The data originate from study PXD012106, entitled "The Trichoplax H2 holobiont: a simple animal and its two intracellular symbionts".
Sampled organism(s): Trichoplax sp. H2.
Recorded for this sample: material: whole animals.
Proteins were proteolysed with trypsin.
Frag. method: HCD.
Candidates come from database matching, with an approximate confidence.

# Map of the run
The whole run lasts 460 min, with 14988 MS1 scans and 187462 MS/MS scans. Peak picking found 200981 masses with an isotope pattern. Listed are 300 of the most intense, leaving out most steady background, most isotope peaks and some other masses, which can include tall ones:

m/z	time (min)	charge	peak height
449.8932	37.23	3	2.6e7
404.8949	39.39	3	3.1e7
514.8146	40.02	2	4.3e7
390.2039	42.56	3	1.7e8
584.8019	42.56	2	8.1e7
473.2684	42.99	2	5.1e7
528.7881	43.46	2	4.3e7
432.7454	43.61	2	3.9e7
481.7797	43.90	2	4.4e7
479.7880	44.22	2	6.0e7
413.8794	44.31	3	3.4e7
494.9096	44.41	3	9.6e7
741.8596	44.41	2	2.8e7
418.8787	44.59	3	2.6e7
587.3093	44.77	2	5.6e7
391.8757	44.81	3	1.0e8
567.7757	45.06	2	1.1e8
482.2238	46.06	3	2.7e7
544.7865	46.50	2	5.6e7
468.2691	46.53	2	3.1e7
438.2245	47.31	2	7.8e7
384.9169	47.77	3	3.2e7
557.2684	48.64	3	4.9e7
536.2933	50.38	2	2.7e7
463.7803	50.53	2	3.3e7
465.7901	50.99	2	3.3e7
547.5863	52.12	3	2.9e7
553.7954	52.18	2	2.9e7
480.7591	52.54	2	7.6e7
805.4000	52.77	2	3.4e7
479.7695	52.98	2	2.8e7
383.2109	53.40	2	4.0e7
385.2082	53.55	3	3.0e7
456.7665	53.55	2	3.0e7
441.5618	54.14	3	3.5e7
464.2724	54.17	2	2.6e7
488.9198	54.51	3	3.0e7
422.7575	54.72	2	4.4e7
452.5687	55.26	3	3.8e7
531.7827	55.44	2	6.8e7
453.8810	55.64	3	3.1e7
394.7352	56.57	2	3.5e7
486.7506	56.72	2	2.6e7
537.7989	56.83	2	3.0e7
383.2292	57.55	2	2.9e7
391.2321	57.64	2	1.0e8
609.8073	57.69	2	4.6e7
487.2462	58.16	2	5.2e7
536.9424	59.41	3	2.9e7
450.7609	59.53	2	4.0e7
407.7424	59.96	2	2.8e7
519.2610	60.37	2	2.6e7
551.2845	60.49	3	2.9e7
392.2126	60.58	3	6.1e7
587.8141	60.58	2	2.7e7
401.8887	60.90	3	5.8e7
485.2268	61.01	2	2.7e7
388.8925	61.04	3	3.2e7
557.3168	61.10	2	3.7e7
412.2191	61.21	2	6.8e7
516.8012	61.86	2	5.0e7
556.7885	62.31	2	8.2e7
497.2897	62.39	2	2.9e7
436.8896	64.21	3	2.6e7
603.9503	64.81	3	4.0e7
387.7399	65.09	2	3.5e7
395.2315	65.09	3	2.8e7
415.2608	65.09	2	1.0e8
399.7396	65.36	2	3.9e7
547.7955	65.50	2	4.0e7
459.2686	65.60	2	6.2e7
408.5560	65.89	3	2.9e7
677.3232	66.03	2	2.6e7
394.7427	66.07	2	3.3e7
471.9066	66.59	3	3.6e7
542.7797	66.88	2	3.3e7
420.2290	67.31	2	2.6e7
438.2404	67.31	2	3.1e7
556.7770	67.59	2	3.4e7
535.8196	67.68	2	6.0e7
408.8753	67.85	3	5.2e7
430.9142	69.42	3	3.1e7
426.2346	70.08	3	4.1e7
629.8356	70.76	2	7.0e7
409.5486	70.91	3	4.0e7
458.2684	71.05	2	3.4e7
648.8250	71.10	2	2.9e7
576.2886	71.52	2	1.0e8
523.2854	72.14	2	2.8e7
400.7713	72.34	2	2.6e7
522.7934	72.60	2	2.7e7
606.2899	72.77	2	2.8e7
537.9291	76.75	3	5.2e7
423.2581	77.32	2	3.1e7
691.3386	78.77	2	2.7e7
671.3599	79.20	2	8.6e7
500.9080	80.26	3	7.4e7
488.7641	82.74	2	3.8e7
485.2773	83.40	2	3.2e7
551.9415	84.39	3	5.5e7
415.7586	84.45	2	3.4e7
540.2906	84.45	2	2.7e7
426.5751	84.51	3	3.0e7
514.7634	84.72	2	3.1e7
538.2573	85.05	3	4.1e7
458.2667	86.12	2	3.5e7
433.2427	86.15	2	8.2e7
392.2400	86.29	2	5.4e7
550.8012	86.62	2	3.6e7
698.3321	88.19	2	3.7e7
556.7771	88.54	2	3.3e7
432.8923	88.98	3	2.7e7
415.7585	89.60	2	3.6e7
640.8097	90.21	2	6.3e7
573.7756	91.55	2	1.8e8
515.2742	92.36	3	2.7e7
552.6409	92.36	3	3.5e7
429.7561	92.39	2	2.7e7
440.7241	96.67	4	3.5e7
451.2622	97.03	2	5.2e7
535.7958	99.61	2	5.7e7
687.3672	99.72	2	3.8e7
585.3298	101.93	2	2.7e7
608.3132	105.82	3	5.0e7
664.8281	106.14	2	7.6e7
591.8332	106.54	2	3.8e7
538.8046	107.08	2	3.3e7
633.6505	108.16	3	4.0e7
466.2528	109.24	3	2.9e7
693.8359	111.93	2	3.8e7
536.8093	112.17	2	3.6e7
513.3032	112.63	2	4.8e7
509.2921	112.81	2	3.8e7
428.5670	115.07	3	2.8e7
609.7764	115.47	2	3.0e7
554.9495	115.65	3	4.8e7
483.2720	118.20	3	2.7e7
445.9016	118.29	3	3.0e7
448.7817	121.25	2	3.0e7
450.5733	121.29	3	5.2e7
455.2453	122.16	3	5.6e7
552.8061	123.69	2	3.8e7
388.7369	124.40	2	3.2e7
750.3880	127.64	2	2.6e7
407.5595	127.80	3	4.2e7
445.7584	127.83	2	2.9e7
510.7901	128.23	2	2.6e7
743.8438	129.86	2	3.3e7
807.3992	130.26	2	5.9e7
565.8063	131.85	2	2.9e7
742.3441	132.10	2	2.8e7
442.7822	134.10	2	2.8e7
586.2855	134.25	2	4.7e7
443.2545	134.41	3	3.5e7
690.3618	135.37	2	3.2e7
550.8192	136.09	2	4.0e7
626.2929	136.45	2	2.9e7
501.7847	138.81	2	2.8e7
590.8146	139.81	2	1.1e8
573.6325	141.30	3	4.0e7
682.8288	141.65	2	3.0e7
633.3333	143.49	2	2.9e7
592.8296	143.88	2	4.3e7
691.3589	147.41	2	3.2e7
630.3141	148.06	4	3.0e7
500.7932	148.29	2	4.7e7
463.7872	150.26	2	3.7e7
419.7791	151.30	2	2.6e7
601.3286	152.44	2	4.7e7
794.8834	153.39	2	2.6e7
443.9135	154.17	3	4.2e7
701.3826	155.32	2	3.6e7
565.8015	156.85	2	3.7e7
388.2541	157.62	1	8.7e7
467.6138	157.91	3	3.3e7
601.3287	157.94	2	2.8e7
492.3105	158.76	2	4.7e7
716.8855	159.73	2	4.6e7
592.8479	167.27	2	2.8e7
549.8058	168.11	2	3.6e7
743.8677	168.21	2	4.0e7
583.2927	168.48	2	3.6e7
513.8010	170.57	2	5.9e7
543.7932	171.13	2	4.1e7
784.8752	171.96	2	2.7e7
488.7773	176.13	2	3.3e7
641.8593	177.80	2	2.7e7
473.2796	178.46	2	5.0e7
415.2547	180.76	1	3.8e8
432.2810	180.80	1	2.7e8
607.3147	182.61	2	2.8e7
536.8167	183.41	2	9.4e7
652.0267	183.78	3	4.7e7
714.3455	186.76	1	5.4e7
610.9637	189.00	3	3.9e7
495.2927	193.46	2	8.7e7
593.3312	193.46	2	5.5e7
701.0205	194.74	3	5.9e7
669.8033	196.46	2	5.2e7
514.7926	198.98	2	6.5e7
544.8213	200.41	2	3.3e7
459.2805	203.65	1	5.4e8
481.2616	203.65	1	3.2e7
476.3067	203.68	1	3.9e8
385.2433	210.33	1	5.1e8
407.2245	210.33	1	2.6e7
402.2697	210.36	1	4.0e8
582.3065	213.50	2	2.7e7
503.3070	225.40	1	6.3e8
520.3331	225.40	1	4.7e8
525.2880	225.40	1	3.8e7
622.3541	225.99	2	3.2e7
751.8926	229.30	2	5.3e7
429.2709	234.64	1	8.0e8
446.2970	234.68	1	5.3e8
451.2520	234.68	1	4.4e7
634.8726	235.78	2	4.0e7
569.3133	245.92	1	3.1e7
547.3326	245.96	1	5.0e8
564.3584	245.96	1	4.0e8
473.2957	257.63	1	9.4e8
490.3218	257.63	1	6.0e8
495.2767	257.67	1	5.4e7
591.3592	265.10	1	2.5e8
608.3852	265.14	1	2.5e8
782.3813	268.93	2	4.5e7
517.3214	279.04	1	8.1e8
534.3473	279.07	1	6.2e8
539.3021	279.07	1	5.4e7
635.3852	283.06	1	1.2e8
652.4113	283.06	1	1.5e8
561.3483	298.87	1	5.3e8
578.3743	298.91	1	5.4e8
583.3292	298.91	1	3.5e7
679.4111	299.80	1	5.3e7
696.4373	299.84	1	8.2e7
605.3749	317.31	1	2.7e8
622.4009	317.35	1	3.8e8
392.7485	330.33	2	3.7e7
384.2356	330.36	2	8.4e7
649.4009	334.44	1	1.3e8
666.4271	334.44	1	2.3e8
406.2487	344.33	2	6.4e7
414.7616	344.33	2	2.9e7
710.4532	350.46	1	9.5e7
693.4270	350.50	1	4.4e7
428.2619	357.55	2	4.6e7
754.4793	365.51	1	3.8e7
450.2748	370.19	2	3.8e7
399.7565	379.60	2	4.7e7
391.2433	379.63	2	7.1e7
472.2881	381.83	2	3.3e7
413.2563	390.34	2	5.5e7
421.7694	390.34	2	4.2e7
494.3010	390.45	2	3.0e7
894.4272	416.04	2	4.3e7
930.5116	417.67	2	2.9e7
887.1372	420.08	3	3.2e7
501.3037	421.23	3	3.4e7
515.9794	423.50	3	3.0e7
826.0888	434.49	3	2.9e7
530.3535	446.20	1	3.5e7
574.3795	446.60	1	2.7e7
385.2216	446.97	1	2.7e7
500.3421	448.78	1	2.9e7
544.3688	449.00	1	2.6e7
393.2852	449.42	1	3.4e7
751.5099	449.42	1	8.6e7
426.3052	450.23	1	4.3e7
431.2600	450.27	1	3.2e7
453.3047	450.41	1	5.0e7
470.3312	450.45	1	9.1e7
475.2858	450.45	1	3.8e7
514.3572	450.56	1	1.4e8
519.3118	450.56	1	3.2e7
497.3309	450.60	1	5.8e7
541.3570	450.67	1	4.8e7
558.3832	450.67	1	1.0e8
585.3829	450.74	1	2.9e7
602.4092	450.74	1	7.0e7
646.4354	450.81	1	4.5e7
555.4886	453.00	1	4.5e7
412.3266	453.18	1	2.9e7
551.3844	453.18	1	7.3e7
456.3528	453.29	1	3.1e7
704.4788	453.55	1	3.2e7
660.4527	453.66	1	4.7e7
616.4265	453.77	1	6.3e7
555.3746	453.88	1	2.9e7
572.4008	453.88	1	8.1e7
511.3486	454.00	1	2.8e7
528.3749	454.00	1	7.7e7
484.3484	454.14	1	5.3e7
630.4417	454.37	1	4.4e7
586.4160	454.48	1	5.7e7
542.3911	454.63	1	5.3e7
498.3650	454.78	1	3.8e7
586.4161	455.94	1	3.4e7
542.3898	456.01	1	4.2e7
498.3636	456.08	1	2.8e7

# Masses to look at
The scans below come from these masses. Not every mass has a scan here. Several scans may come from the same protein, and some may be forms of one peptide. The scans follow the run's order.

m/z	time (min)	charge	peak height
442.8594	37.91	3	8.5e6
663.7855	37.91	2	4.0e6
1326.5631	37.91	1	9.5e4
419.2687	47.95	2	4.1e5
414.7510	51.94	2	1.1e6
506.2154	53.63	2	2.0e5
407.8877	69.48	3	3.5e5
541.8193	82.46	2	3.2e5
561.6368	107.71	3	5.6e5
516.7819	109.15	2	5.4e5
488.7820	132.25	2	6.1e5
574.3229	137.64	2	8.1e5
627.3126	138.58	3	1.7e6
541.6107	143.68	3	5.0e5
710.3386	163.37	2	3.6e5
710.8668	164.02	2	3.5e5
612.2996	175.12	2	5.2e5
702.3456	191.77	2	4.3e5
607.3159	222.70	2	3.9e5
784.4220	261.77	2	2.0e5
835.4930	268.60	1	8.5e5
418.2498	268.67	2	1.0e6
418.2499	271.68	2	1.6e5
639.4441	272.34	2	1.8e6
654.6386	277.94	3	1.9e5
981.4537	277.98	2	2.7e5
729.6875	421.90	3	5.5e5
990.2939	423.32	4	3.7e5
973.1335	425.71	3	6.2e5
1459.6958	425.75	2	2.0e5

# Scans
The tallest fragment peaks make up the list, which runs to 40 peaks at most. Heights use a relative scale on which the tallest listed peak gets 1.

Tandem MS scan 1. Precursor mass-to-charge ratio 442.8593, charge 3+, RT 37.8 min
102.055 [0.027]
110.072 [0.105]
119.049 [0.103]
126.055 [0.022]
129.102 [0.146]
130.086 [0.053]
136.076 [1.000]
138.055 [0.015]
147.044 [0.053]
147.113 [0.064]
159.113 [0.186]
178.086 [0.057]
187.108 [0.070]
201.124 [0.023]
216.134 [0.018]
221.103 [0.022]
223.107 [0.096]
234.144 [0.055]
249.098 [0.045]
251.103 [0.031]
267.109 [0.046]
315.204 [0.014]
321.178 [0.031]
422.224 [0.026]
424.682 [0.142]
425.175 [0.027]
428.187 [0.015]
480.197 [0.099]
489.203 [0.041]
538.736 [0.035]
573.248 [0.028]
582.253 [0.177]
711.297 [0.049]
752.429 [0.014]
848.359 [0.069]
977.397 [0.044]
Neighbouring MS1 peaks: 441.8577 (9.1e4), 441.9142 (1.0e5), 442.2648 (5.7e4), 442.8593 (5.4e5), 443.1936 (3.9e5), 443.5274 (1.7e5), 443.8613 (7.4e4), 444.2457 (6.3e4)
Peaks accounted for: 147.113: y(1) +K; 234.144: y(2) +S; 321.178: y(3) +S; 422.224: y(4) +T; 582.253: y(5) +C(+57.02); 711.297: y(6) +E; 848.359: y(7) +H; 424.682: y(7)^2; 977.397: y(8) +E; 489.203: y(8)^2; 538.736: y(9)^2 +V; 251.103: b(2) +YS; 129.102: y(1)-H2O; 130.086: y(1)-NH3; 216.134: y(2)-H2O; 480.197: y(8)-H2O^2; 573.248: y(10)-H2O^2; 223.107: a(2); 159.113: int SV-CO; 187.108: int SV; 249.098: int EH-H2O; 267.109: int EH; 102.055: imm E; 110.072: imm H; 136.076: imm Y
Suggested sequence: YSVEHEC(+57.02)TSSK
Assignment confidence: 99%

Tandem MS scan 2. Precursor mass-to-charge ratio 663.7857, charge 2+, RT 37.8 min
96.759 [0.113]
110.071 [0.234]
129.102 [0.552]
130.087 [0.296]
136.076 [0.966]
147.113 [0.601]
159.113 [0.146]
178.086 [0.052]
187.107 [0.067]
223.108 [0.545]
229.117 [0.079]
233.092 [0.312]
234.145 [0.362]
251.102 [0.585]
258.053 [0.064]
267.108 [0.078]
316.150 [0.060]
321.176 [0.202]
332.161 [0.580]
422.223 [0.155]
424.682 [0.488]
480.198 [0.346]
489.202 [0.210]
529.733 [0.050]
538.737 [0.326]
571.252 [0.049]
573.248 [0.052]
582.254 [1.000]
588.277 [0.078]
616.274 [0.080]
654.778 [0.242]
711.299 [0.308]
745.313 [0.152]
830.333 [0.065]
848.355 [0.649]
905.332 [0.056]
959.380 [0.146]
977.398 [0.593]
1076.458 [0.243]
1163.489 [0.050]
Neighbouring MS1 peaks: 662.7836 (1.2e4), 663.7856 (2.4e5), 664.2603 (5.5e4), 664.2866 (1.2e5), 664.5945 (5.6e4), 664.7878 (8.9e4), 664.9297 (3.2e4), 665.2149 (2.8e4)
The same neutral mass as scan 1, in a different charge state and at about the same time. Shared peaks include that scan's y(4), y(5), y(6), y(7), y(7)^2, y(8), y(8)^2 and y(9)^2.
Peaks accounted for: 147.113: y(1) +K; 234.145: y(2) +S; 321.176: y(3) +S; 422.223: y(4) +T; 582.254: y(5) +C(+57.02); 711.299: y(6) +E; 848.355: y(7) +H; 424.682: y(7)^2; 977.398: y(8) +E; 489.202: y(8)^2; 1076.458: y(9) +V; 538.737: y(9)^2; 1163.489: y(10) +S; 251.102: b(2) +YS; 616.274: b(5) +VEH; 745.313: b(6) +E; 129.102: y(1)-H2O; 130.087: y(1)-NH3; 959.380: y(8)-H2O; 480.198: y(8)-H2O^2; 529.733: y(9)-H2O^2; 573.248: y(10)-H2O^2; 233.092: b(2)-H2O; 332.161: b(3)-H2O; 223.108: a(2); 588.277: a(5); 654.778: precursor-H2O^2; 159.113: int SV-CO; 187.107: int SV; 229.117: int VE; 267.108: int EH; 316.150: int SVE; 110.071: imm H; 136.076: imm Y
Suggested sequence: YSVEHEC(+57.02)TSSK
Assignment confidence: 99%

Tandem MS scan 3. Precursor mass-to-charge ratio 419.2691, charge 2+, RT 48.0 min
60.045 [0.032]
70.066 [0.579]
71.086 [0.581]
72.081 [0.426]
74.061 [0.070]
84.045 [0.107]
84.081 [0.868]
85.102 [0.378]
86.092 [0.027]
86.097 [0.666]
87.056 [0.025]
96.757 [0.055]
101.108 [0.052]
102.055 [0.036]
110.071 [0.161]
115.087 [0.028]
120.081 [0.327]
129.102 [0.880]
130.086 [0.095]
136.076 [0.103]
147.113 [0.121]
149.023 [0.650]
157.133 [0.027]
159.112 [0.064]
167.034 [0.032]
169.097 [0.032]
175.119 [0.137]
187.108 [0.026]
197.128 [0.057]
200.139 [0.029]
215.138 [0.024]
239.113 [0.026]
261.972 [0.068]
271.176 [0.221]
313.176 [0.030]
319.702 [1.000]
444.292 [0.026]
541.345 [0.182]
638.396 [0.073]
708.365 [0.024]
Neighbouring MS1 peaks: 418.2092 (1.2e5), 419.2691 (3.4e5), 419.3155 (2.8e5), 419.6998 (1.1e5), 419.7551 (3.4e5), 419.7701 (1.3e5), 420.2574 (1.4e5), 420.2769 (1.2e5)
Peaks accounted for: 175.119: y(1) +R; 444.292: y(4) +VIG; 541.345: y(5) +P; 271.176: y(5)^2; 638.396: y(6) +P; 319.702: y(6)^2; 200.139: b(2) +KA; 101.108: a(1); 169.097: int AP; 197.128: int PV; 70.066: imm P; 72.081: imm V; 84.081: imm K-NH3; 86.097: imm L/I
Suggested sequence: KAPPVIGR
Assignment confidence: 95%

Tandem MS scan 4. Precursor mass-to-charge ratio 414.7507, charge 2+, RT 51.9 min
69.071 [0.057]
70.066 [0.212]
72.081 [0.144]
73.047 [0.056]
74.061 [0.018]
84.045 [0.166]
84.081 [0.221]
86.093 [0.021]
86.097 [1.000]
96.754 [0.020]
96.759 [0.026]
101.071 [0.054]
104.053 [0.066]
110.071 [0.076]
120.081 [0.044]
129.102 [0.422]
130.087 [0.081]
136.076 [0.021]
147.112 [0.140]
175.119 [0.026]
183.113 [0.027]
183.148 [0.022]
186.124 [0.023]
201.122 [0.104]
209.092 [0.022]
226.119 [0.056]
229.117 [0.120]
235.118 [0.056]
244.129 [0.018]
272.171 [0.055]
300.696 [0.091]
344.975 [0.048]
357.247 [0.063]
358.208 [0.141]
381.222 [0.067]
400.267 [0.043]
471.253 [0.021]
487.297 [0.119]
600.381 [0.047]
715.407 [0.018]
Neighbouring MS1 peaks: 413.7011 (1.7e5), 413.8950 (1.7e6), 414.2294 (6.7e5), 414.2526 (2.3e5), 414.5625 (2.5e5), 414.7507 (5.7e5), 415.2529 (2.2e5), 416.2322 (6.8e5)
Peaks accounted for: 175.119: y(1) +R; 272.171: y(2) +P; 400.267: y(3) +K; 487.297: y(4) +S; 600.381: y(5) +L; 300.696: y(5)^2; 715.407: y(6) +D; 358.208: y(6)^2; 229.117: b(2) +ID; 201.122: a(2); 70.066: imm P; 84.081: imm K-NH3; 86.097: imm L/I
Suggested sequence: IDLSKPR
Assignment confidence: 99%

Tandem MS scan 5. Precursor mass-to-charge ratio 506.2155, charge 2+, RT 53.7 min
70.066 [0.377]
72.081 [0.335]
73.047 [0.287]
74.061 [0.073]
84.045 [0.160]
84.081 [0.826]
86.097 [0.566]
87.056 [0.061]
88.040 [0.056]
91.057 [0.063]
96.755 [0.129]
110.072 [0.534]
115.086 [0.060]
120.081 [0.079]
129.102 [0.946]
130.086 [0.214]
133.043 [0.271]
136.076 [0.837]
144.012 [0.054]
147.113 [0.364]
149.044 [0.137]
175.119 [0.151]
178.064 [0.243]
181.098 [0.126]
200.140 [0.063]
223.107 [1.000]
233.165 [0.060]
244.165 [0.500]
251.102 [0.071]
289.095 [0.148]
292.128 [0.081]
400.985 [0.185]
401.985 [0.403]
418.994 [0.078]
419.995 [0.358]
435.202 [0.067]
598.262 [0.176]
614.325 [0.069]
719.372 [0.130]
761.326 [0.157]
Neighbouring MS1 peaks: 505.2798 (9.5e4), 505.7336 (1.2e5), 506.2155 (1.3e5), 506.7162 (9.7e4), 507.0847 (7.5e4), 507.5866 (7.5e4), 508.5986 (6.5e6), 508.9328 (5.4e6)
Peaks accounted for: 147.113: y(1) +K; 435.202: y(3) +C(+57.02)Q; 598.262: y(4) +Y; 761.326: y(5) +Y; 251.102: b(2) +SY; 129.102: y(1)-H2O; 130.086: y(1)-NH3; 223.107: a(2); 84.045: imm Q-NH3; 84.081: imm K-NH3; 133.043: imm C(cam); 136.076: imm Y
Suggested sequence: SYYYC(+57.02)QK
Assignment confidence: 98%

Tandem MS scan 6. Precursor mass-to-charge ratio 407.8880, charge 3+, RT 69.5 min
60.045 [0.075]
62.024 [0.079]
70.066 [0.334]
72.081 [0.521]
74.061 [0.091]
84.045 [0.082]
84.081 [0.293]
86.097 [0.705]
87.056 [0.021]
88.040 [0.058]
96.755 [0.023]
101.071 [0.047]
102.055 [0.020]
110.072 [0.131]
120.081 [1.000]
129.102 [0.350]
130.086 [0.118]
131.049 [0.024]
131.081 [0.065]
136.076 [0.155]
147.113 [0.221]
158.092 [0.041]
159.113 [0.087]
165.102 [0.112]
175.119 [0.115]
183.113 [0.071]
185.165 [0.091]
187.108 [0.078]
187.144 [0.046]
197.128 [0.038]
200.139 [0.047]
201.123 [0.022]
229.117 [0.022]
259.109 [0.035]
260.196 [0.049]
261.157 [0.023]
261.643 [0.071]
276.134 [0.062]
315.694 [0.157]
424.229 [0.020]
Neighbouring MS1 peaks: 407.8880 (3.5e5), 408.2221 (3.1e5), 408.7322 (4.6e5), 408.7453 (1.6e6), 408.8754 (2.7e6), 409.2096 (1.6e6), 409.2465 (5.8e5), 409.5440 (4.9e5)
Peaks accounted for: 147.113: y(1) +K; 74.061: y(1)^2; 261.157: y(2) +N; 131.081: y(2)^2; 424.229: y(7)^2; 276.134: b(2) +FQ; 129.102: y(1)-H2O; 130.086: y(1)-NH3; 259.109: b(2)-NH3; 201.123: int LD-CO; 229.117: int LD; 72.081: imm V; 84.045: imm E-H2O; 84.081: imm K-NH3; 86.097: imm L/I; 87.056: imm N; 88.040: imm D; 101.071: imm Q; 102.055: imm E; 120.081: imm F
Suggested sequence: FQVLDTEKNK
Assignment confidence: 90%

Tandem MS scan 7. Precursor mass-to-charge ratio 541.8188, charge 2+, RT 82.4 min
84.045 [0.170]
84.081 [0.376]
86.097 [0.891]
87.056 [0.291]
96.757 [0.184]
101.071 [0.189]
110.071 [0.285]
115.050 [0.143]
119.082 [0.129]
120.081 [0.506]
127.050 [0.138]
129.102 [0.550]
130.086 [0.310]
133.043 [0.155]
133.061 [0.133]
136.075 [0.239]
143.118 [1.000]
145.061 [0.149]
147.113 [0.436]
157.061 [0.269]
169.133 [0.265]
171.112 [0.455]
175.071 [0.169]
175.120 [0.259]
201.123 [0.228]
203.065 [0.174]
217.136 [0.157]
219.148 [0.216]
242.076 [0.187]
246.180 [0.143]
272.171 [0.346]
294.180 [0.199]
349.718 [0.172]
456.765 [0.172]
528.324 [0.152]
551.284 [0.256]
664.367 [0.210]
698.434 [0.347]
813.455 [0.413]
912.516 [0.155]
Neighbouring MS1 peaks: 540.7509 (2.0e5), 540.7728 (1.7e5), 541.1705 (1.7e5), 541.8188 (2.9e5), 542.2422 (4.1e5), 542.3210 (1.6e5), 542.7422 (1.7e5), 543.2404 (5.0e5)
Peaks accounted for: 175.120: y(1) +R; 272.171: y(2) +P; 528.324: y(4) +QK; 698.434: y(6) +GL; 349.718: y(6)^2; 813.455: y(7) +D; 912.516: y(8) +V; 456.765: y(8)^2; 171.112: b(2) +GI; 143.118: a(2); 84.045: imm Q-NH3; 84.081: imm K-NH3; 86.097: imm L/I; 101.071: imm Q
Suggested sequence: GIVDGLQKPR
Assignment confidence: 99%

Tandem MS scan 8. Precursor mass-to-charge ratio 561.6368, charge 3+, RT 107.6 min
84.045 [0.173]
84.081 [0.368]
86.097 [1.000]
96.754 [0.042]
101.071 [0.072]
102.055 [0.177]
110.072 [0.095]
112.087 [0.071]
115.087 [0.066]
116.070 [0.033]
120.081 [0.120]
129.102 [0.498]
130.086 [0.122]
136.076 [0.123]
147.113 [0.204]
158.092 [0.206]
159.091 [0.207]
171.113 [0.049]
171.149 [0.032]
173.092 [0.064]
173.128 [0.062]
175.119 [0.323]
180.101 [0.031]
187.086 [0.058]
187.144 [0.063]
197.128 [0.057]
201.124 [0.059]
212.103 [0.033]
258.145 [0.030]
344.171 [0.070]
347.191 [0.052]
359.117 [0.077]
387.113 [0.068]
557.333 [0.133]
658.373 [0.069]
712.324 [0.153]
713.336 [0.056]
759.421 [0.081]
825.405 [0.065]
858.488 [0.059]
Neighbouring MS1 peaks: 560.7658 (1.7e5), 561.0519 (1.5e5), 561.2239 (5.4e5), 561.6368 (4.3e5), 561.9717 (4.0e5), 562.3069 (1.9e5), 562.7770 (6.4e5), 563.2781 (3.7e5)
Peaks accounted for: 147.113: y(1) +K; 347.191: y(3) +AE; 557.333: y(5) +PI; 658.373: y(6) +T; 759.421: y(7) +T; 858.488: y(8) +V; 258.145: b(2) +KE; 712.324: b(6); 825.405: b(7) +I; 129.102: y(1)-H2O; 130.086: y(1)-NH3; 84.045: imm E-H2O; 84.081: imm K-NH3; 86.097: imm L/I; 102.055: imm E
Suggested sequence: KENPNEIVTTPIAEK
Assignment confidence: 99%

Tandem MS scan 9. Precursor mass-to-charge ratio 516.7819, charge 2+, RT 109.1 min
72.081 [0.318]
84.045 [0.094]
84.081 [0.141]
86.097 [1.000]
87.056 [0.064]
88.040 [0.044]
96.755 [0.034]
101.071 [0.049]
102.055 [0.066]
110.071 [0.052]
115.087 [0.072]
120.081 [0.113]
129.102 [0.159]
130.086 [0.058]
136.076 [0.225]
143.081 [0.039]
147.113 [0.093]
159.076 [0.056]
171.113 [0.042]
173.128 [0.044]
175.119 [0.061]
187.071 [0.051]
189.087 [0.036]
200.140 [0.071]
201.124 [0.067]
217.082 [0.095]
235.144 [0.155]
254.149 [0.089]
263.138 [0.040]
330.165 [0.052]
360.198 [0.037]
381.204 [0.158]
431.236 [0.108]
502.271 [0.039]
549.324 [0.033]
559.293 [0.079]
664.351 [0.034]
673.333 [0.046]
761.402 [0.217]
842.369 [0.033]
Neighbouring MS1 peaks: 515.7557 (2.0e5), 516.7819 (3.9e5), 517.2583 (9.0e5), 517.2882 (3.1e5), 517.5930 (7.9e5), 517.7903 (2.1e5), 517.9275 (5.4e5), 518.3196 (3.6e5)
Peaks accounted for: 147.113: y(1) +K; 549.324: y(5); 664.351: y(6) +D; 761.402: y(7) +P; 381.204: y(7)^2; 159.076: b(2) +AS; 129.102: y(1)-H2O; 130.086: y(1)-NH3; 254.149: b(3)-H2O; 173.128: int SL-CO; 201.124: int SL; 84.081: imm K-NH3; 86.097: imm L/I; 88.040: imm D
Suggested sequence: ASLPDSLTTK
Assignment confidence: 99%
Another precursor seems to contribute: YVSEIVGENGAANAR [z=3] - 175.119: y(1); 263.138: b(2); 360.198: y(3); 431.236: y(4); 502.271: y(5); 559.293: y(6); 673.333: y(7)

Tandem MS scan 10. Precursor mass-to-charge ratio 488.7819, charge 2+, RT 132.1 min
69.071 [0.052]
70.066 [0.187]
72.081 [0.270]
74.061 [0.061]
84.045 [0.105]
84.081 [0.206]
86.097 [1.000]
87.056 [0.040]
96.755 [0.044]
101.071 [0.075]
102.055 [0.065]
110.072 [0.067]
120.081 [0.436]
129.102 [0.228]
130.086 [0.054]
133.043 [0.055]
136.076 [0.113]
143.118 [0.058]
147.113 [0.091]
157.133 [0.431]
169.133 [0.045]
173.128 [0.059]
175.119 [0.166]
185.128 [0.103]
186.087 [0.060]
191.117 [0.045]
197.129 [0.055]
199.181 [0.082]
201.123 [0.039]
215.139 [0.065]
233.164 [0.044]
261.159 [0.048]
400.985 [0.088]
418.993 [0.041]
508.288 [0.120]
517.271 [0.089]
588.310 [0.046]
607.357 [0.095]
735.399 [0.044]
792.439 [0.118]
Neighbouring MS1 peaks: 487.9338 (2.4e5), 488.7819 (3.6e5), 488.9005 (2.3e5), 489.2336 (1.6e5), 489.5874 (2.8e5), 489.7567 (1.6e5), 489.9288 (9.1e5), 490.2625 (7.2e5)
Peaks accounted for: 175.119: y(1) +R; 508.288: y(4) +VFS; 607.357: y(5) +V; 792.439: y(7) +GQ; 185.128: b(2) +AI; 157.133: a(2); 186.087: int GQ; 72.081: imm V; 84.045: imm Q-NH3; 86.097: imm L/I; 101.071: imm Q; 120.081: imm F
Suggested sequence: AIGQVVFSR
Assignment confidence: 95%

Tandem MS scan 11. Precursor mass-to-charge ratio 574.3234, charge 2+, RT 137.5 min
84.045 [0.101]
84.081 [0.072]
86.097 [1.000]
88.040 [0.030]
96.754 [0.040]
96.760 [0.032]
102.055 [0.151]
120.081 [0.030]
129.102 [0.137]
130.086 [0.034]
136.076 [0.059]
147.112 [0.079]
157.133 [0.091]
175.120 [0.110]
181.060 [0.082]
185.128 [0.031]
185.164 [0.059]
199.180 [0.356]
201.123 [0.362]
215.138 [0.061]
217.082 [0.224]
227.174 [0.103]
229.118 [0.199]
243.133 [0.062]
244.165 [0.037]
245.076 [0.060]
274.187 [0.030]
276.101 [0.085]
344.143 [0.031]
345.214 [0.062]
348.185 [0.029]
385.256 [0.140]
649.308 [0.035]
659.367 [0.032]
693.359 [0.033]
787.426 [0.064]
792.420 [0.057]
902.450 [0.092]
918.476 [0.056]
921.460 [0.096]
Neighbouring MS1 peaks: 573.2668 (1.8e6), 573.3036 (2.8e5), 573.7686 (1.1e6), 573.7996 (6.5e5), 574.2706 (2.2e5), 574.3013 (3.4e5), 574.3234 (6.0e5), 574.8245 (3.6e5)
Peaks accounted for: 147.112: y(1) +K; 244.165: y(2) +P; 345.214: y(3) +T; 693.359: y(6) +NYA; 792.420: y(7) +V; 921.460: y(8) +E; 227.174: b(2) +IL; 129.102: y(1)-H2O; 130.086: y(1)-NH3; 199.180: a(2); 201.123: int EV-CO; 215.138: int LE-CO; 229.118: int EV; 243.133: int LE; 84.045: imm E-H2O; 84.081: imm K-NH3; 86.097: imm L/I; 102.055: imm E; 136.076: imm Y
Suggested sequence: ILEVNYATPK
Assignment confidence: 99%

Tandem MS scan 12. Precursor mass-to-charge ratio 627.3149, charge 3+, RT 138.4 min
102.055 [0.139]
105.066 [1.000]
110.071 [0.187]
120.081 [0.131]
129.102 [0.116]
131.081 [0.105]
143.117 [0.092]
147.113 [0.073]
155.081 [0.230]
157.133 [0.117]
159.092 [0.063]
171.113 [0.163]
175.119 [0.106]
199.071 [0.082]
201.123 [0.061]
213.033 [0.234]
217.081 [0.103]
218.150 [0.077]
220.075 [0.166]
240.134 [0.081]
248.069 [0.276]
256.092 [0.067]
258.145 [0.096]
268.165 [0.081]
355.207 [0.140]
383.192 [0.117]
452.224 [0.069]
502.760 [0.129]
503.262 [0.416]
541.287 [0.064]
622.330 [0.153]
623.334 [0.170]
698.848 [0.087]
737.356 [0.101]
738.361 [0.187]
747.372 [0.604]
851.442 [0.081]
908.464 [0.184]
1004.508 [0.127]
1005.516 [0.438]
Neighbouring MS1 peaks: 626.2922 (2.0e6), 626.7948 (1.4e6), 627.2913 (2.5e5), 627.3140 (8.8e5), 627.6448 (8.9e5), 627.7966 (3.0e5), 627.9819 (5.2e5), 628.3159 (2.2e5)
Peaks accounted for: 147.113: y(1) +K; 218.150: y(2) +A; 355.207: y(3) +H; 541.287: y(4) +W; 698.848: y(12)^2; 747.372: y(13)^2 +P; 171.113: b(2) +LG; 258.145: b(3) +S; 129.102: y(1)-H2O; 201.123: y(2)-NH3; 738.361: y(13)-H2O^2; 240.134: b(3)-H2O; 143.117: a(2); 102.055: imm E; 110.071: imm H; 159.092: imm W
Suggested sequence: LGSEPPGTTEEQLWHAK
Assignment confidence: 90%

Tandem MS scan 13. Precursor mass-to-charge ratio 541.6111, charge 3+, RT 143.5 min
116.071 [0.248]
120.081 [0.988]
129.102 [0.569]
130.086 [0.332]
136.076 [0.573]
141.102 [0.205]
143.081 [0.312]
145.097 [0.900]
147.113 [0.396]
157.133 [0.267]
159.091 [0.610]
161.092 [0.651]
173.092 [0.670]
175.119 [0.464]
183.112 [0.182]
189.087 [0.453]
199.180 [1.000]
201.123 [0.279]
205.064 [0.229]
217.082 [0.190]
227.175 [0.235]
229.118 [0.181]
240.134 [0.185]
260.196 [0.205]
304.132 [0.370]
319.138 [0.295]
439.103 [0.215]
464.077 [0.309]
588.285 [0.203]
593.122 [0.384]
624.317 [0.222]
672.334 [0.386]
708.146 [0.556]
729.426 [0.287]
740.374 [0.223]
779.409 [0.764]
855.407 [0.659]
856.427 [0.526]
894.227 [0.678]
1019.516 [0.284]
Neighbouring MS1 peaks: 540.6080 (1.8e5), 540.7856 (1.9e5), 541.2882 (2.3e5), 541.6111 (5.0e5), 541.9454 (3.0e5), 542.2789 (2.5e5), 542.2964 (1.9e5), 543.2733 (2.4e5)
Peaks accounted for: 147.113: y(1) +K; 672.334: y(6); 1019.516: y(9) +YAI; 173.092: b(2) +TA; 129.102: y(1)-H2O; 130.086: y(1)-NH3; 116.071: y(2)-NH3^2; 145.097: a(2); 319.138: int NGF; 120.081: imm F; 136.076: imm Y
Suggested sequence: TAINGFYAIHTDATK
Assignment confidence: 90%

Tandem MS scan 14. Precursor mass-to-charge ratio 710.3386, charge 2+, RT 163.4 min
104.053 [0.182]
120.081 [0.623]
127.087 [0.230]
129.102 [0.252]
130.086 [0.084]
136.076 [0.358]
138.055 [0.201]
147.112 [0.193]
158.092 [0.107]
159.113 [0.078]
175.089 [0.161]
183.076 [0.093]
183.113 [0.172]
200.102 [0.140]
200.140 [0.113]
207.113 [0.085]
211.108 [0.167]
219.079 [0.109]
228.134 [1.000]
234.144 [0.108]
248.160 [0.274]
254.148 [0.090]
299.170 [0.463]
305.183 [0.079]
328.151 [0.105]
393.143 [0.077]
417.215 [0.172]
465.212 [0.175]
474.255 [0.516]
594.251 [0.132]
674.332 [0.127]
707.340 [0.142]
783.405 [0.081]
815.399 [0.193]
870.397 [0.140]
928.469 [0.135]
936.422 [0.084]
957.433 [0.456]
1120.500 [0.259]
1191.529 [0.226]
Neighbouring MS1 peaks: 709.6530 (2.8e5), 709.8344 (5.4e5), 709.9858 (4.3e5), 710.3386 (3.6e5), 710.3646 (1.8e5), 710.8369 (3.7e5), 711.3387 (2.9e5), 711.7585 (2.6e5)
Peaks accounted for: 147.112: y(1) +K; 305.183: y(3) +SA; 465.212: y(4) +C(+57.02); 594.251: y(5) +E; 707.340: y(6) +L; 870.397: y(7) +Y; 957.433: y(8) +S; 1120.500: y(9) +Y; 1191.529: y(10) +A; 228.134: b(2) +IN; 299.170: b(3) +A; 129.102: y(1)-H2O; 130.086: y(1)-NH3; 211.108: b(2)-NH3; 200.140: a(2); 136.076: imm Y
Suggested sequence: INAYSYLEC(+57.02)SAK with an M+1 precursor
Assignment confidence: 90%

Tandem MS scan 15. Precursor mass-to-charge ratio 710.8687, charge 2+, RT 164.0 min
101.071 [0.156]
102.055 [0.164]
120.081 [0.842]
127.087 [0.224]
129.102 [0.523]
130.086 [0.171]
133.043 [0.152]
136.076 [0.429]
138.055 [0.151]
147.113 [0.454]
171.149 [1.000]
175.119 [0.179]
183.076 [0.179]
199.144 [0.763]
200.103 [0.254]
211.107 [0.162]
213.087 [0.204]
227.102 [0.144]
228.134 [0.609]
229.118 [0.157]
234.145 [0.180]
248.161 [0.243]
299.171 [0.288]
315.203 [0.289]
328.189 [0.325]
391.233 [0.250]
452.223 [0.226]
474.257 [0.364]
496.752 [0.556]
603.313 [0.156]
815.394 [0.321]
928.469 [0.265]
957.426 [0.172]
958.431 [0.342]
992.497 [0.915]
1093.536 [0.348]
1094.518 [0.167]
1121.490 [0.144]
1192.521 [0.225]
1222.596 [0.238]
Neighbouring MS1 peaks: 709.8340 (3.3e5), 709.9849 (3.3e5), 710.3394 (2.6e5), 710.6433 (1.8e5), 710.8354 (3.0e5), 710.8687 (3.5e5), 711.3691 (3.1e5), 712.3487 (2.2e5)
Peaks accounted for: 175.119: y(1) +R; 452.223: y(3) +YN; 992.497: y(8); 496.752: y(8)^2; 1093.536: y(9) +T; 1222.596: y(10) +E; 199.144: b(2) +VV; 328.189: b(3) +E; 171.149: a(2); 102.055: imm E; 133.043: imm C(cam); 136.076: imm Y
Suggested sequence: VVETPGC(+57.02)LIYNR
Assignment confidence: 90%

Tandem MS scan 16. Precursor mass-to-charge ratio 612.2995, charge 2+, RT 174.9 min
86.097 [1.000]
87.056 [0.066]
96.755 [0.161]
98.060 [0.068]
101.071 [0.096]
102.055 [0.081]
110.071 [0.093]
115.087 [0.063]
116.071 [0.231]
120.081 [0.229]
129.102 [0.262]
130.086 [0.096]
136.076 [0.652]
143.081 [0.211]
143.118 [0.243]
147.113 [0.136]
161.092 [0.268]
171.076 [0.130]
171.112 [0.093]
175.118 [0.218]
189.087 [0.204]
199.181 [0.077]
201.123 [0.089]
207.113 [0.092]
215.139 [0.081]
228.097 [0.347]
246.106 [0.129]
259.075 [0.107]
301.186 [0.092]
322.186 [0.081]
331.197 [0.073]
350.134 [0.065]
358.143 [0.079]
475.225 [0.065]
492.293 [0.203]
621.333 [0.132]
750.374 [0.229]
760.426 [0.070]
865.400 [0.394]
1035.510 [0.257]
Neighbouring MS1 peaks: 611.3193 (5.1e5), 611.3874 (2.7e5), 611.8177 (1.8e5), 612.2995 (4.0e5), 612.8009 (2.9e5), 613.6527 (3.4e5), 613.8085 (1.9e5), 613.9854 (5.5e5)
Peaks accounted for: 175.118: y(1) +R; 322.186: y(2) +F; 492.293: y(4) +GL; 621.333: y(5) +E; 750.374: y(6) +E; 865.400: y(7) +D; 1035.510: y(9) +GL; 189.087: b(2) +ST; 246.106: b(3) +G; 171.076: b(2)-H2O; 228.097: b(3)-H2O; 161.092: a(2); 143.118: int GL-CO; 171.112: int GL; 86.097: imm L/I; 102.055: imm E; 120.081: imm F
Suggested sequence: STGLDEEGLFR
Assignment confidence: 99%

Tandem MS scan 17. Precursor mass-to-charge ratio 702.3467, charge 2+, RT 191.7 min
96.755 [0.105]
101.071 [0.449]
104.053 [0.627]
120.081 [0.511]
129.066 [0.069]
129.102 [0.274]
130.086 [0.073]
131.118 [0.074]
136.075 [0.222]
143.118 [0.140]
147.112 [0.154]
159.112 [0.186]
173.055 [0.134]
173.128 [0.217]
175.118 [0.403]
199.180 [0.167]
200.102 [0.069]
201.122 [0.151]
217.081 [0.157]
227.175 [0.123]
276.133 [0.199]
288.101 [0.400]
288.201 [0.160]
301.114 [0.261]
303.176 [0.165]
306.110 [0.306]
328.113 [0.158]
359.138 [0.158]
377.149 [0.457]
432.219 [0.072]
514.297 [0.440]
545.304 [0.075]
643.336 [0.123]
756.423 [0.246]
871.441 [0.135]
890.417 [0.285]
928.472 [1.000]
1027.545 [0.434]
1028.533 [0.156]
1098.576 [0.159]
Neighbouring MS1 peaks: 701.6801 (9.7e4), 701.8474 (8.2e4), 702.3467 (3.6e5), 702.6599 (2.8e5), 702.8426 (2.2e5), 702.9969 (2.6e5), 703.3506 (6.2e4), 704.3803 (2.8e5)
Peaks accounted for: 175.118: y(1) +R; 288.201: y(2) +L; 514.297: y(4) +PE; 643.336: y(5) +E; 756.423: y(6) +L; 871.441: y(7) +D; 928.472: y(8) +G; 1027.545: y(9) +V; 1098.576: y(10) +A; 306.110: b(3) +SSM; 377.149: b(4) +A; 288.101: b(3)-H2O; 359.138: b(4)-H2O; 173.055: int GD; 104.053: imm M
Suggested sequence: SSMAVGDLEPELR
Assignment confidence: 99%

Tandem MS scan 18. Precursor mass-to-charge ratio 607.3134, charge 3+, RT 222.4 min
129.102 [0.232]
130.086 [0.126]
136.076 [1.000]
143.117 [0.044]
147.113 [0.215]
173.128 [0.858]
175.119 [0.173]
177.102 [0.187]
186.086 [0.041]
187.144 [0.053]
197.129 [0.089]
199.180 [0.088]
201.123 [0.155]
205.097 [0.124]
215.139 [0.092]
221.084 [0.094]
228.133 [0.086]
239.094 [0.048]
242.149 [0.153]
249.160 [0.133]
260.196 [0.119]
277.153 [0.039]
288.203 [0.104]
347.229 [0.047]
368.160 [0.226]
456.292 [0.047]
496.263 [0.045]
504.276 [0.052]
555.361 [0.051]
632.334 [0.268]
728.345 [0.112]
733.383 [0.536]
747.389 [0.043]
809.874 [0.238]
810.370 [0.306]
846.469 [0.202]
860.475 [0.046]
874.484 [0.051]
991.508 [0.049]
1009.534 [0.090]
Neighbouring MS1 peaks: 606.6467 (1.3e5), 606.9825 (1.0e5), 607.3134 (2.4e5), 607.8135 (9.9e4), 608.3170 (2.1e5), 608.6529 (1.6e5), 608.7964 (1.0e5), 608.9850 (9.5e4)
Peaks accounted for: no ion series assigned
Suggested sequence: unidentified

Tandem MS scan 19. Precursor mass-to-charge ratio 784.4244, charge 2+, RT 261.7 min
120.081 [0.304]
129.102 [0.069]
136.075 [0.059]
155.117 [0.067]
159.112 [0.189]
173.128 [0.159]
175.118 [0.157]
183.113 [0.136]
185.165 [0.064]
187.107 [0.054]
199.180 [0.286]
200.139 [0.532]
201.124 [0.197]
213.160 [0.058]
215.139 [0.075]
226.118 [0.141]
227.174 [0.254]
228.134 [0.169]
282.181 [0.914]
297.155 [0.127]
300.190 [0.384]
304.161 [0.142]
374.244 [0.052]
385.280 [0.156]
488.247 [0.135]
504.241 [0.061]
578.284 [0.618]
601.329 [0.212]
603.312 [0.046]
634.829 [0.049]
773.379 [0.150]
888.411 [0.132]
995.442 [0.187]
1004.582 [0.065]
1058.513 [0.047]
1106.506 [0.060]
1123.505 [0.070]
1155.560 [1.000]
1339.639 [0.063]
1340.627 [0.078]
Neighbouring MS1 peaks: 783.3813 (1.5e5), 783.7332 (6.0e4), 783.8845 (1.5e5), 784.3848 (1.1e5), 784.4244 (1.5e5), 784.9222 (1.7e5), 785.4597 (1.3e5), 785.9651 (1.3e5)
Peaks accounted for: 175.118: y(1) +R; 304.161: y(2) +E; 488.247: y(4) +PS; 601.329: y(5) +L; 773.379: y(7) +GD; 888.411: y(8) +D; 1058.513: y(10) +GL; 1155.560: y(11) +P; 578.284: y(11)^2; 634.829: y(12)^2 +I; 201.124: b(2) +IS; 300.190: b(3) +V; 183.113: b(2)-H2O; 282.181: b(3)-H2O; 173.128: a(2); 159.112: int SV-CO; 185.165: int VI-CO; 187.107: int SV; 213.160: int VI
Suggested sequence: ISVIPGLDGDLPSER
Assignment confidence: 90%

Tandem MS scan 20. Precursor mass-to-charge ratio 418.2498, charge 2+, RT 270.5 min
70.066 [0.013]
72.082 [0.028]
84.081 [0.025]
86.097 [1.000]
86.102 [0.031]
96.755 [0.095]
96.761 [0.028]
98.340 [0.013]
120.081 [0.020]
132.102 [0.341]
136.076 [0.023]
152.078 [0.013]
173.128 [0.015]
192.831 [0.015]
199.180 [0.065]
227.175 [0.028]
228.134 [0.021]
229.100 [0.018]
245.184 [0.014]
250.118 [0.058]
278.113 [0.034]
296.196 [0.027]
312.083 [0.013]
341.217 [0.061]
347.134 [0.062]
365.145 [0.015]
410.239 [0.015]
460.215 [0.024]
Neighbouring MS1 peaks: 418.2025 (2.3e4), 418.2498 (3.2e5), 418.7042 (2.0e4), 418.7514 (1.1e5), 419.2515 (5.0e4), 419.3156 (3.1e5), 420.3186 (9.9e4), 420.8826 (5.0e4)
Peaks accounted for: 132.102: y(1) +L; 245.184: y(2) +L; 227.175: b(2) +LI; 341.217: b(3) +N; 199.180: a(2); 228.134: int IN; 250.118: int NY-CO; 278.113: int NY; 347.134: int NYS-H2O; 365.145: int NYS; 86.097: imm L/I; 136.076: imm Y
Suggested sequence: LINYSLL
Assignment confidence: 85%

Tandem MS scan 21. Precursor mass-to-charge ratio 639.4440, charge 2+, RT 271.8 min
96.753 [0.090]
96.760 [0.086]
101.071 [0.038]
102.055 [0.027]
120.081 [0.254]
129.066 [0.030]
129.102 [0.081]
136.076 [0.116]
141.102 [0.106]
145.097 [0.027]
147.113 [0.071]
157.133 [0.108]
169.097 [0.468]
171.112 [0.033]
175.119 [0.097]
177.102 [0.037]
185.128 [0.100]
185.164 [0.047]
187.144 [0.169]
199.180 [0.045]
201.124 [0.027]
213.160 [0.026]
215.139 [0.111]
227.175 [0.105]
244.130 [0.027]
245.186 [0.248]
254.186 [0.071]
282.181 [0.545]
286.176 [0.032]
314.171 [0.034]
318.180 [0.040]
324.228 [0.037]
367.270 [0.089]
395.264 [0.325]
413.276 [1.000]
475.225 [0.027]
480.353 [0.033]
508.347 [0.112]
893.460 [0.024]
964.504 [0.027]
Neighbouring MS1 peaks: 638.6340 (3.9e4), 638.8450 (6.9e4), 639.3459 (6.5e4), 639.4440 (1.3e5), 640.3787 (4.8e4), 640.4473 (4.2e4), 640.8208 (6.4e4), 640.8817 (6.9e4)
Peaks accounted for: no ion series assigned
Suggested sequence: no peptide assigned

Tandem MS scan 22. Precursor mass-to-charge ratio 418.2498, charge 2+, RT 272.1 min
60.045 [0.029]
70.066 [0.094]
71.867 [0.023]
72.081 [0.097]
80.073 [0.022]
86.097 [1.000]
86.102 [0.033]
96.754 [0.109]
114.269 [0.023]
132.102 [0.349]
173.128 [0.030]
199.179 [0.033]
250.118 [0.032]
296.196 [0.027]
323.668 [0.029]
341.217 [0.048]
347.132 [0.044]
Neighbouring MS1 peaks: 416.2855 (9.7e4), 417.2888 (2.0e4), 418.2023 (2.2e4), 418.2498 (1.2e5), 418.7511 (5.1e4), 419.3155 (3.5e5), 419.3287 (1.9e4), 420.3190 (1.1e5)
Peaks accounted for: 132.102: y(1) +L; 341.217: b(3) +LIN; 199.179: a(2); 60.045: imm S; 86.097: imm L/I
Suggested sequence: LINYSLL
Assignment confidence: 60%

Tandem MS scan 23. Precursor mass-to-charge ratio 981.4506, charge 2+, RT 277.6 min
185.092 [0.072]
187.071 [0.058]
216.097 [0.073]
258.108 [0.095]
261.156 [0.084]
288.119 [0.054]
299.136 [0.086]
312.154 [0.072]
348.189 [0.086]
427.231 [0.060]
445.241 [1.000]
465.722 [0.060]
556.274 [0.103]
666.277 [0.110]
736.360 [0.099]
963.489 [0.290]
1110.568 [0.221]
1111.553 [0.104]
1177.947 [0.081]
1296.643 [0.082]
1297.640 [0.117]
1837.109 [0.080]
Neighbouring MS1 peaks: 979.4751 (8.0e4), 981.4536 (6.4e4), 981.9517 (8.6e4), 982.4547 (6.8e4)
Peaks accounted for: 261.156: y(2) +NK; 348.189: y(3) +S; 445.241: y(4) +P; 736.360: y(6) +YQ; 963.489: y(9) +GGI; 1110.568: y(10) +F; 1296.643: y(11) +W; 187.071: b(2) +DA; 288.119: b(3) +T; 666.277: b(6) +TNY; 427.231: y(4)-H2O; 556.274: y(5)-NH3; 185.092: int PS; 216.097: int TN; 299.136: int PSN; 1297.640: y(11) iso1
Suggested sequence: DATTNYWFGGIYQPSNK
Assignment confidence: 99%

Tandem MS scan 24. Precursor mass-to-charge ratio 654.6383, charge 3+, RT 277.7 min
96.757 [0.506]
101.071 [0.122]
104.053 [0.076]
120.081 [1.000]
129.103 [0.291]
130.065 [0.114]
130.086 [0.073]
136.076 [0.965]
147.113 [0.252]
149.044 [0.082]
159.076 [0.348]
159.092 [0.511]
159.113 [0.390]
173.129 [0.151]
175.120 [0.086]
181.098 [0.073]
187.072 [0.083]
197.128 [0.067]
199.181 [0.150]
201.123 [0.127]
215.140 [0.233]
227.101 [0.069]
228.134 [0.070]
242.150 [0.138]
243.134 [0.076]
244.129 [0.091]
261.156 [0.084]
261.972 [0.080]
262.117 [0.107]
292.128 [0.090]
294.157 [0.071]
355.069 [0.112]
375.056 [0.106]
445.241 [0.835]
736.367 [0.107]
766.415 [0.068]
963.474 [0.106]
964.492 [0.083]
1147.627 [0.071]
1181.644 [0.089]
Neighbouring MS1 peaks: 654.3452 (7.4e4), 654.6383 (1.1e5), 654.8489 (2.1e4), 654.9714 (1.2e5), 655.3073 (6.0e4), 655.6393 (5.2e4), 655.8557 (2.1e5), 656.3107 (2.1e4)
The same neutral mass as scan 23, in a different charge state and at about the same time. The peaks in common include scan 23's b(2), y(2), y(4) and y(6).
Peaks accounted for: 147.113: y(1) +K; 261.156: y(2) +N; 445.241: y(4) +PS; 736.367: y(6) +YQ; 187.072: b(2) +DA; 129.103: y(1)-H2O; 130.086: y(1)-NH3; 244.129: y(2)-NH3; 159.076: a(2); 228.134: int GGI; 262.117: int FGG; 292.128: int YQ; 101.071: imm Q; 120.081: imm F; 136.076: imm Y; 159.092: imm W
Suggested sequence: DATTNYWFGGIYQPSNK
Assignment confidence: 90%

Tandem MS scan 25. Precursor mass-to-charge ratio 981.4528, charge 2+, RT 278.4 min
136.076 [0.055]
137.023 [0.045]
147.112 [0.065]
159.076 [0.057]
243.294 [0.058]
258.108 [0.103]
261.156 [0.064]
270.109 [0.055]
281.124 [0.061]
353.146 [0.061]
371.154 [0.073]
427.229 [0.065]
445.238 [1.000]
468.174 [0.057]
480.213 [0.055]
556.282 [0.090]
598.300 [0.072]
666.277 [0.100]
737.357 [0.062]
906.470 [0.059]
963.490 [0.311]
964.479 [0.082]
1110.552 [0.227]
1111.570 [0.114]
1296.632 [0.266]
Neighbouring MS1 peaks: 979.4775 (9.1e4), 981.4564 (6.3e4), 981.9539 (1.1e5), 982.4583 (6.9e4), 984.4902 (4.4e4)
Same neutral mass as scan 24, at another charge. Shared peaks include that scan's y(1), y(2) and y(4).
Peaks accounted for: 147.112: y(1) +K; 261.156: y(2) +N; 445.238: y(4) +PS; 906.470: y(8); 963.490: y(9) +G; 1110.552: y(10) +F; 1296.632: y(11) +W; 666.277: b(6); 427.229: y(4)-H2O; 556.282: y(5)-NH3; 270.109: b(3)-H2O; 371.154: b(4)-H2O; 159.076: a(2); 136.076: imm Y
Suggested sequence: DATTNYWFGGIYQPSNK
Assignment confidence: 90%

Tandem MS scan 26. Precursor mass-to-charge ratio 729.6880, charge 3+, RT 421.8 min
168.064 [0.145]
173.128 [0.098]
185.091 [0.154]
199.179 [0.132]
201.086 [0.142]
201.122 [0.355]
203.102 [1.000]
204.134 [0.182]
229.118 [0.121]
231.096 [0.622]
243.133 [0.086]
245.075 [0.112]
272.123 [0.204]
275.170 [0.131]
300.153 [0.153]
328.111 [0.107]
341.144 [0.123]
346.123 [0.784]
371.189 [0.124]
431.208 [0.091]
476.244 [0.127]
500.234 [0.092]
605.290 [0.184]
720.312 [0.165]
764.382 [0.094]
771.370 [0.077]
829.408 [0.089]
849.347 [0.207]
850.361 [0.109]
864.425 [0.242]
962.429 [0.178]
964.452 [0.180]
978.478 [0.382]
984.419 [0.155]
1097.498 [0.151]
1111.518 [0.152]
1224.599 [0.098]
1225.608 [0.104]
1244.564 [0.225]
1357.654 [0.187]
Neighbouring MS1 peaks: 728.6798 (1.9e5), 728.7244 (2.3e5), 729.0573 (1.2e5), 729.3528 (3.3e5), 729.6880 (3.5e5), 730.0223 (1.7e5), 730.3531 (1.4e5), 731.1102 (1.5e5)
Peaks accounted for: no ion series assigned
Suggested sequence: unidentified

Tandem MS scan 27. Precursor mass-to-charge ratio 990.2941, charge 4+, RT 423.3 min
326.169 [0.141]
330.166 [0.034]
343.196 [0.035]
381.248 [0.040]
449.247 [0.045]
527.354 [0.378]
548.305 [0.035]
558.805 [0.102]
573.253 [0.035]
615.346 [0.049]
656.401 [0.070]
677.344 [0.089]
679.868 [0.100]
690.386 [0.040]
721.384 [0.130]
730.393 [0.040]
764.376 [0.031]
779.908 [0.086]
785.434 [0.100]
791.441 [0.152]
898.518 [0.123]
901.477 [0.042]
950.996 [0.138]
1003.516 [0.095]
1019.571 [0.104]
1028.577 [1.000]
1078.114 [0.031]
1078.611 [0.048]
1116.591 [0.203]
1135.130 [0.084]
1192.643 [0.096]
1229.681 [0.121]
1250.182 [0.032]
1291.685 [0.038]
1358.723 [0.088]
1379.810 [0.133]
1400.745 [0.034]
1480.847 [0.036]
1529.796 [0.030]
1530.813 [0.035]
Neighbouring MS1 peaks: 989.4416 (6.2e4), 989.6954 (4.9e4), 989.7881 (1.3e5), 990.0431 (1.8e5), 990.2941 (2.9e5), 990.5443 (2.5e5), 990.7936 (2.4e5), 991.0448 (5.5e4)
Peaks accounted for: 527.354: y(5); 656.401: y(6) +E; 785.434: y(7) +E; 898.518: y(8) +I; 1379.810: y(13); 1480.847: y(14) +T; 1028.577: y(19)^2; 1078.114: y(20)^2 +V; 1135.130: y(21)^2 +N; 1192.643: y(22)^2 +D; 343.196: b(4); 690.386: b(7) +PHL; 791.441: b(8) +T; 1003.516: b(10) +PD; 1116.591: b(11) +I; 558.805: b(11)^2; 1229.681: b(12) +L; 615.346: b(12)^2; 1358.723: b(13) +E; 679.868: b(13)^2; 730.393: b(14)^2 +T; 901.477: b(17)^2 +LDN; 950.996: b(18)^2 +V; 1529.796: b(29)^2; 1019.571: y(19)-H2O^2; 721.384: b(14)-H2O^2; 326.169: int PDI; 330.166: int TLD; 381.248: int PGLI; 449.247: int PHLT; 677.344: int PPIMHT; 1078.611: y(20)^2 iso1
Suggested sequence: SGVVPHLTPDILETLDNVPPIMHTPLASIIEEPGLIK with an M+2 precursor
Assignment confidence: 99%

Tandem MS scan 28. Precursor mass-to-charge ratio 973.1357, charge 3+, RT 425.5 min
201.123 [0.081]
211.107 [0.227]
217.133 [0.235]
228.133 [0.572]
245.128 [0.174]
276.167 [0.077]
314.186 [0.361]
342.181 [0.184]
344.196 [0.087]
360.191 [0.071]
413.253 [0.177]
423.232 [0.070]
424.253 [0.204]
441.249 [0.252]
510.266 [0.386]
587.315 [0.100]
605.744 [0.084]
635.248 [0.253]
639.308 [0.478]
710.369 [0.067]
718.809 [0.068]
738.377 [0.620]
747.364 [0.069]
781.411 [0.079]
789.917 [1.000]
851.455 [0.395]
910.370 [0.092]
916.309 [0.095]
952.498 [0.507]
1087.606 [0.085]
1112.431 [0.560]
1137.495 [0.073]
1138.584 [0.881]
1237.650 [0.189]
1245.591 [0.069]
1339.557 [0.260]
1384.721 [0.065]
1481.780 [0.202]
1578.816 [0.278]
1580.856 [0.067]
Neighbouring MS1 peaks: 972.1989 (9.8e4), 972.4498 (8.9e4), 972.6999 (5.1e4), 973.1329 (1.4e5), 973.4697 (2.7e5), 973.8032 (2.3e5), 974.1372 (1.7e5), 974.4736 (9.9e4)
Peaks accounted for: 276.167: y(2) +TR; 423.232: y(3) +F; 510.266: y(4) +S; 639.308: y(5) +E; 738.377: y(6) +V; 851.455: y(7) +L; 952.498: y(8) +T; 1138.584: y(9) +W; 1237.650: y(10) +V; 1384.721: y(11) +F; 1481.780: y(12) +P; 1578.816: y(13) +P; 789.917: y(13)^2; 228.133: b(2) +VQ; 424.253: b(4) +PV; 587.315: b(5) +Y; 1137.495: b(9); 1339.557: b(11) +SD; 781.411: y(13)-NH3^2; 211.107: b(2)-NH3; 217.133: int PF-CO; 245.128: int PF; 342.181: int PPF; 344.196: int PFV; 360.191: int PVY; 441.249: int PPFV; 635.248: int PVYC(+57.02)D
Suggested sequence: VQPVYC(+57.02)DFQSDPPFVWTLVESFTR
Assignment confidence: 99%

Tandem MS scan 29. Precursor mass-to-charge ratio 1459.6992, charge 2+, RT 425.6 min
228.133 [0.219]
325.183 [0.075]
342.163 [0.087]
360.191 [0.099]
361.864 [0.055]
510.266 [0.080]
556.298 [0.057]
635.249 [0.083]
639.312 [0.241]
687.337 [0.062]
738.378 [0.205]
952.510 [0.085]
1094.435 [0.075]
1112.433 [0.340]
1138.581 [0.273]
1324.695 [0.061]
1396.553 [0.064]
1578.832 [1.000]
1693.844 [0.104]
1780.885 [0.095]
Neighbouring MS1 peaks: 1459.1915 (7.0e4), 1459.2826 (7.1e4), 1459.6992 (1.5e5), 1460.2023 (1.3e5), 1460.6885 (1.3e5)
Peaks accounted for: 510.266: y(4); 639.312: y(5) +E; 738.378: y(6) +V; 952.510: y(8) +TL; 1138.581: y(9) +W; 1578.832: y(13); 1693.844: y(14) +D; 1780.885: y(15) +S; 228.133: b(2) +VQ; 325.183: b(3) +P; 360.191: int PVY; 635.249: int PVYC(+57.02)D
Suggested sequence: VQPVYC(+57.02)DFQSDPPFVWTLVESFTR with an M+1 precursor
Assignment confidence: 90%

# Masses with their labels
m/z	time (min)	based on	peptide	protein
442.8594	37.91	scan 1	YSVEHEC(+57.02)TSSK	Uncharacterized protein (B3S6N9)
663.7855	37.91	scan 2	YSVEHEC(+57.02)TSSK	Uncharacterized protein (B3S6N9)
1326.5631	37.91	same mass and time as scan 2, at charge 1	YSVEHEC(+57.02)TSSK	Uncharacterized protein (B3S6N9)
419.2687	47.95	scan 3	KAPPVIGR	Sidoreflexin (B3S978)
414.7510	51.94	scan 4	IDLSKPR	Sidoreflexin (B3S978)
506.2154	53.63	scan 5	SYYYC(+57.02)QK	Uncharacterized protein (B3S6N9)
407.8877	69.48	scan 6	FQVLDTEKNK	Phospholipid scramblase (B3RTT3)
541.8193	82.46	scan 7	GIVDGLQKPR	Sidoreflexin (B3S978)
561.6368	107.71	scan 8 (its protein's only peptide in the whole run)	KENPNEIVTTPIAEK	Uncharacterized protein (B3S2F3) (rests on one peptide)
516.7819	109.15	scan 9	ASLPDSLTTK	RRM domain-containing protein (B3RPY3)
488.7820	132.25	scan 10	AIGQVVFSR	Sidoreflexin (B3S978)
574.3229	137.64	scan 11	ILEVNYATPK	RRM domain-containing protein (B3RPY3)
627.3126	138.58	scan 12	LGSEPPGTTEEQLWHAK	Sidoreflexin (B3S978)
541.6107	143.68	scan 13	TAINGFYAIHTDATK	Uncharacterized protein (B3S6N9)
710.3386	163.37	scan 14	INAYSYLEC(+57.02)SAK with an M+1 precursor	Uncharacterized protein (B3RIM6)
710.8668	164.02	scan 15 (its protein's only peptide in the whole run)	VVETPGC(+57.02)LIYNR	TRIADDRAFT_53275 (rests on one peptide)
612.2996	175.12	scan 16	STGLDEEGLFR	Rho-GAP domain-containing protein (B3S6J1)
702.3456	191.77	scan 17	SSMAVGDLEPELR	Sidoreflexin (B3S978)
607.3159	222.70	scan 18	not assigned	-
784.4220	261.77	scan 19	ISVIPGLDGDLPSER	RRM domain-containing protein (B3RPY3)
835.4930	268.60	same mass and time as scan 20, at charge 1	LINYSLL	Uncharacterized protein (B3S6N9)
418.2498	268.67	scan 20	LINYSLL	Uncharacterized protein (B3S6N9)
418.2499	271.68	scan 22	LINYSLL (uncertain)	Uncharacterized protein (B3S6N9), if the peptide is right
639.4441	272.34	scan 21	not assigned	-
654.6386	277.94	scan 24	DATTNYWFGGIYQPSNK	Uncharacterized protein (B3S6N9)
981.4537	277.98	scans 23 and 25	DATTNYWFGGIYQPSNK	Uncharacterized protein (B3S6N9)
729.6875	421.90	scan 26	not assigned	-
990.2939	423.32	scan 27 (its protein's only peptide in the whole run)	SGVVPHLTPDILETLDNVPPIMHTPLASIIEEPGLIK with an M+2 precursor	TRIADDRAFT_53275 (rests on one peptide)
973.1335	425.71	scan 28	VQPVYC(+57.02)DFQSDPPFVWTLVESFTR	Uncharacterized protein (B3S6N9)
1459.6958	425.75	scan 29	VQPVYC(+57.02)DFQSDPPFVWTLVESFTR with an M+1 precursor	Uncharacterized protein (B3S6N9)

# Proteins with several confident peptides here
- Scans 1, 2, 5, 13, 20, 23, 24, 25, 28 and 29: 6 peptides of Uncharacterized protein (TRIADDRAFT_59873, B3S6N9, Trichoplax adhaerens). These scans cover residues 50-88, 216-222 and 244-278 of its 278 residues. Scan 22 may belong here too.
- Scans 3, 4, 7, 10, 12 and 17: 6 peptides of Sidoreflexin (TRIADDRAFT_31298, B3S978, Trichoplax adhaerens). These scans cover residues 13-29, 70-86, 184-191, 238-246 and 304-316 of its 336 residues.
- Scans 9, 11 and 19: 3 peptides of RRM domain-containing protein (TRIADDRAFT_53710, B3RPY3, Trichoplax adhaerens). These scans cover residues 11-35 and 197-206 of its 317 residues.
- Scans 15 and 27: 2 peptides of Queuine tRNA-ribosyltransferase accessory subunit 2 (TRIADDRAFT_53275, B3RNT0, Trichoplax adhaerens). These scans cover residues 26-74 of its 369 residues.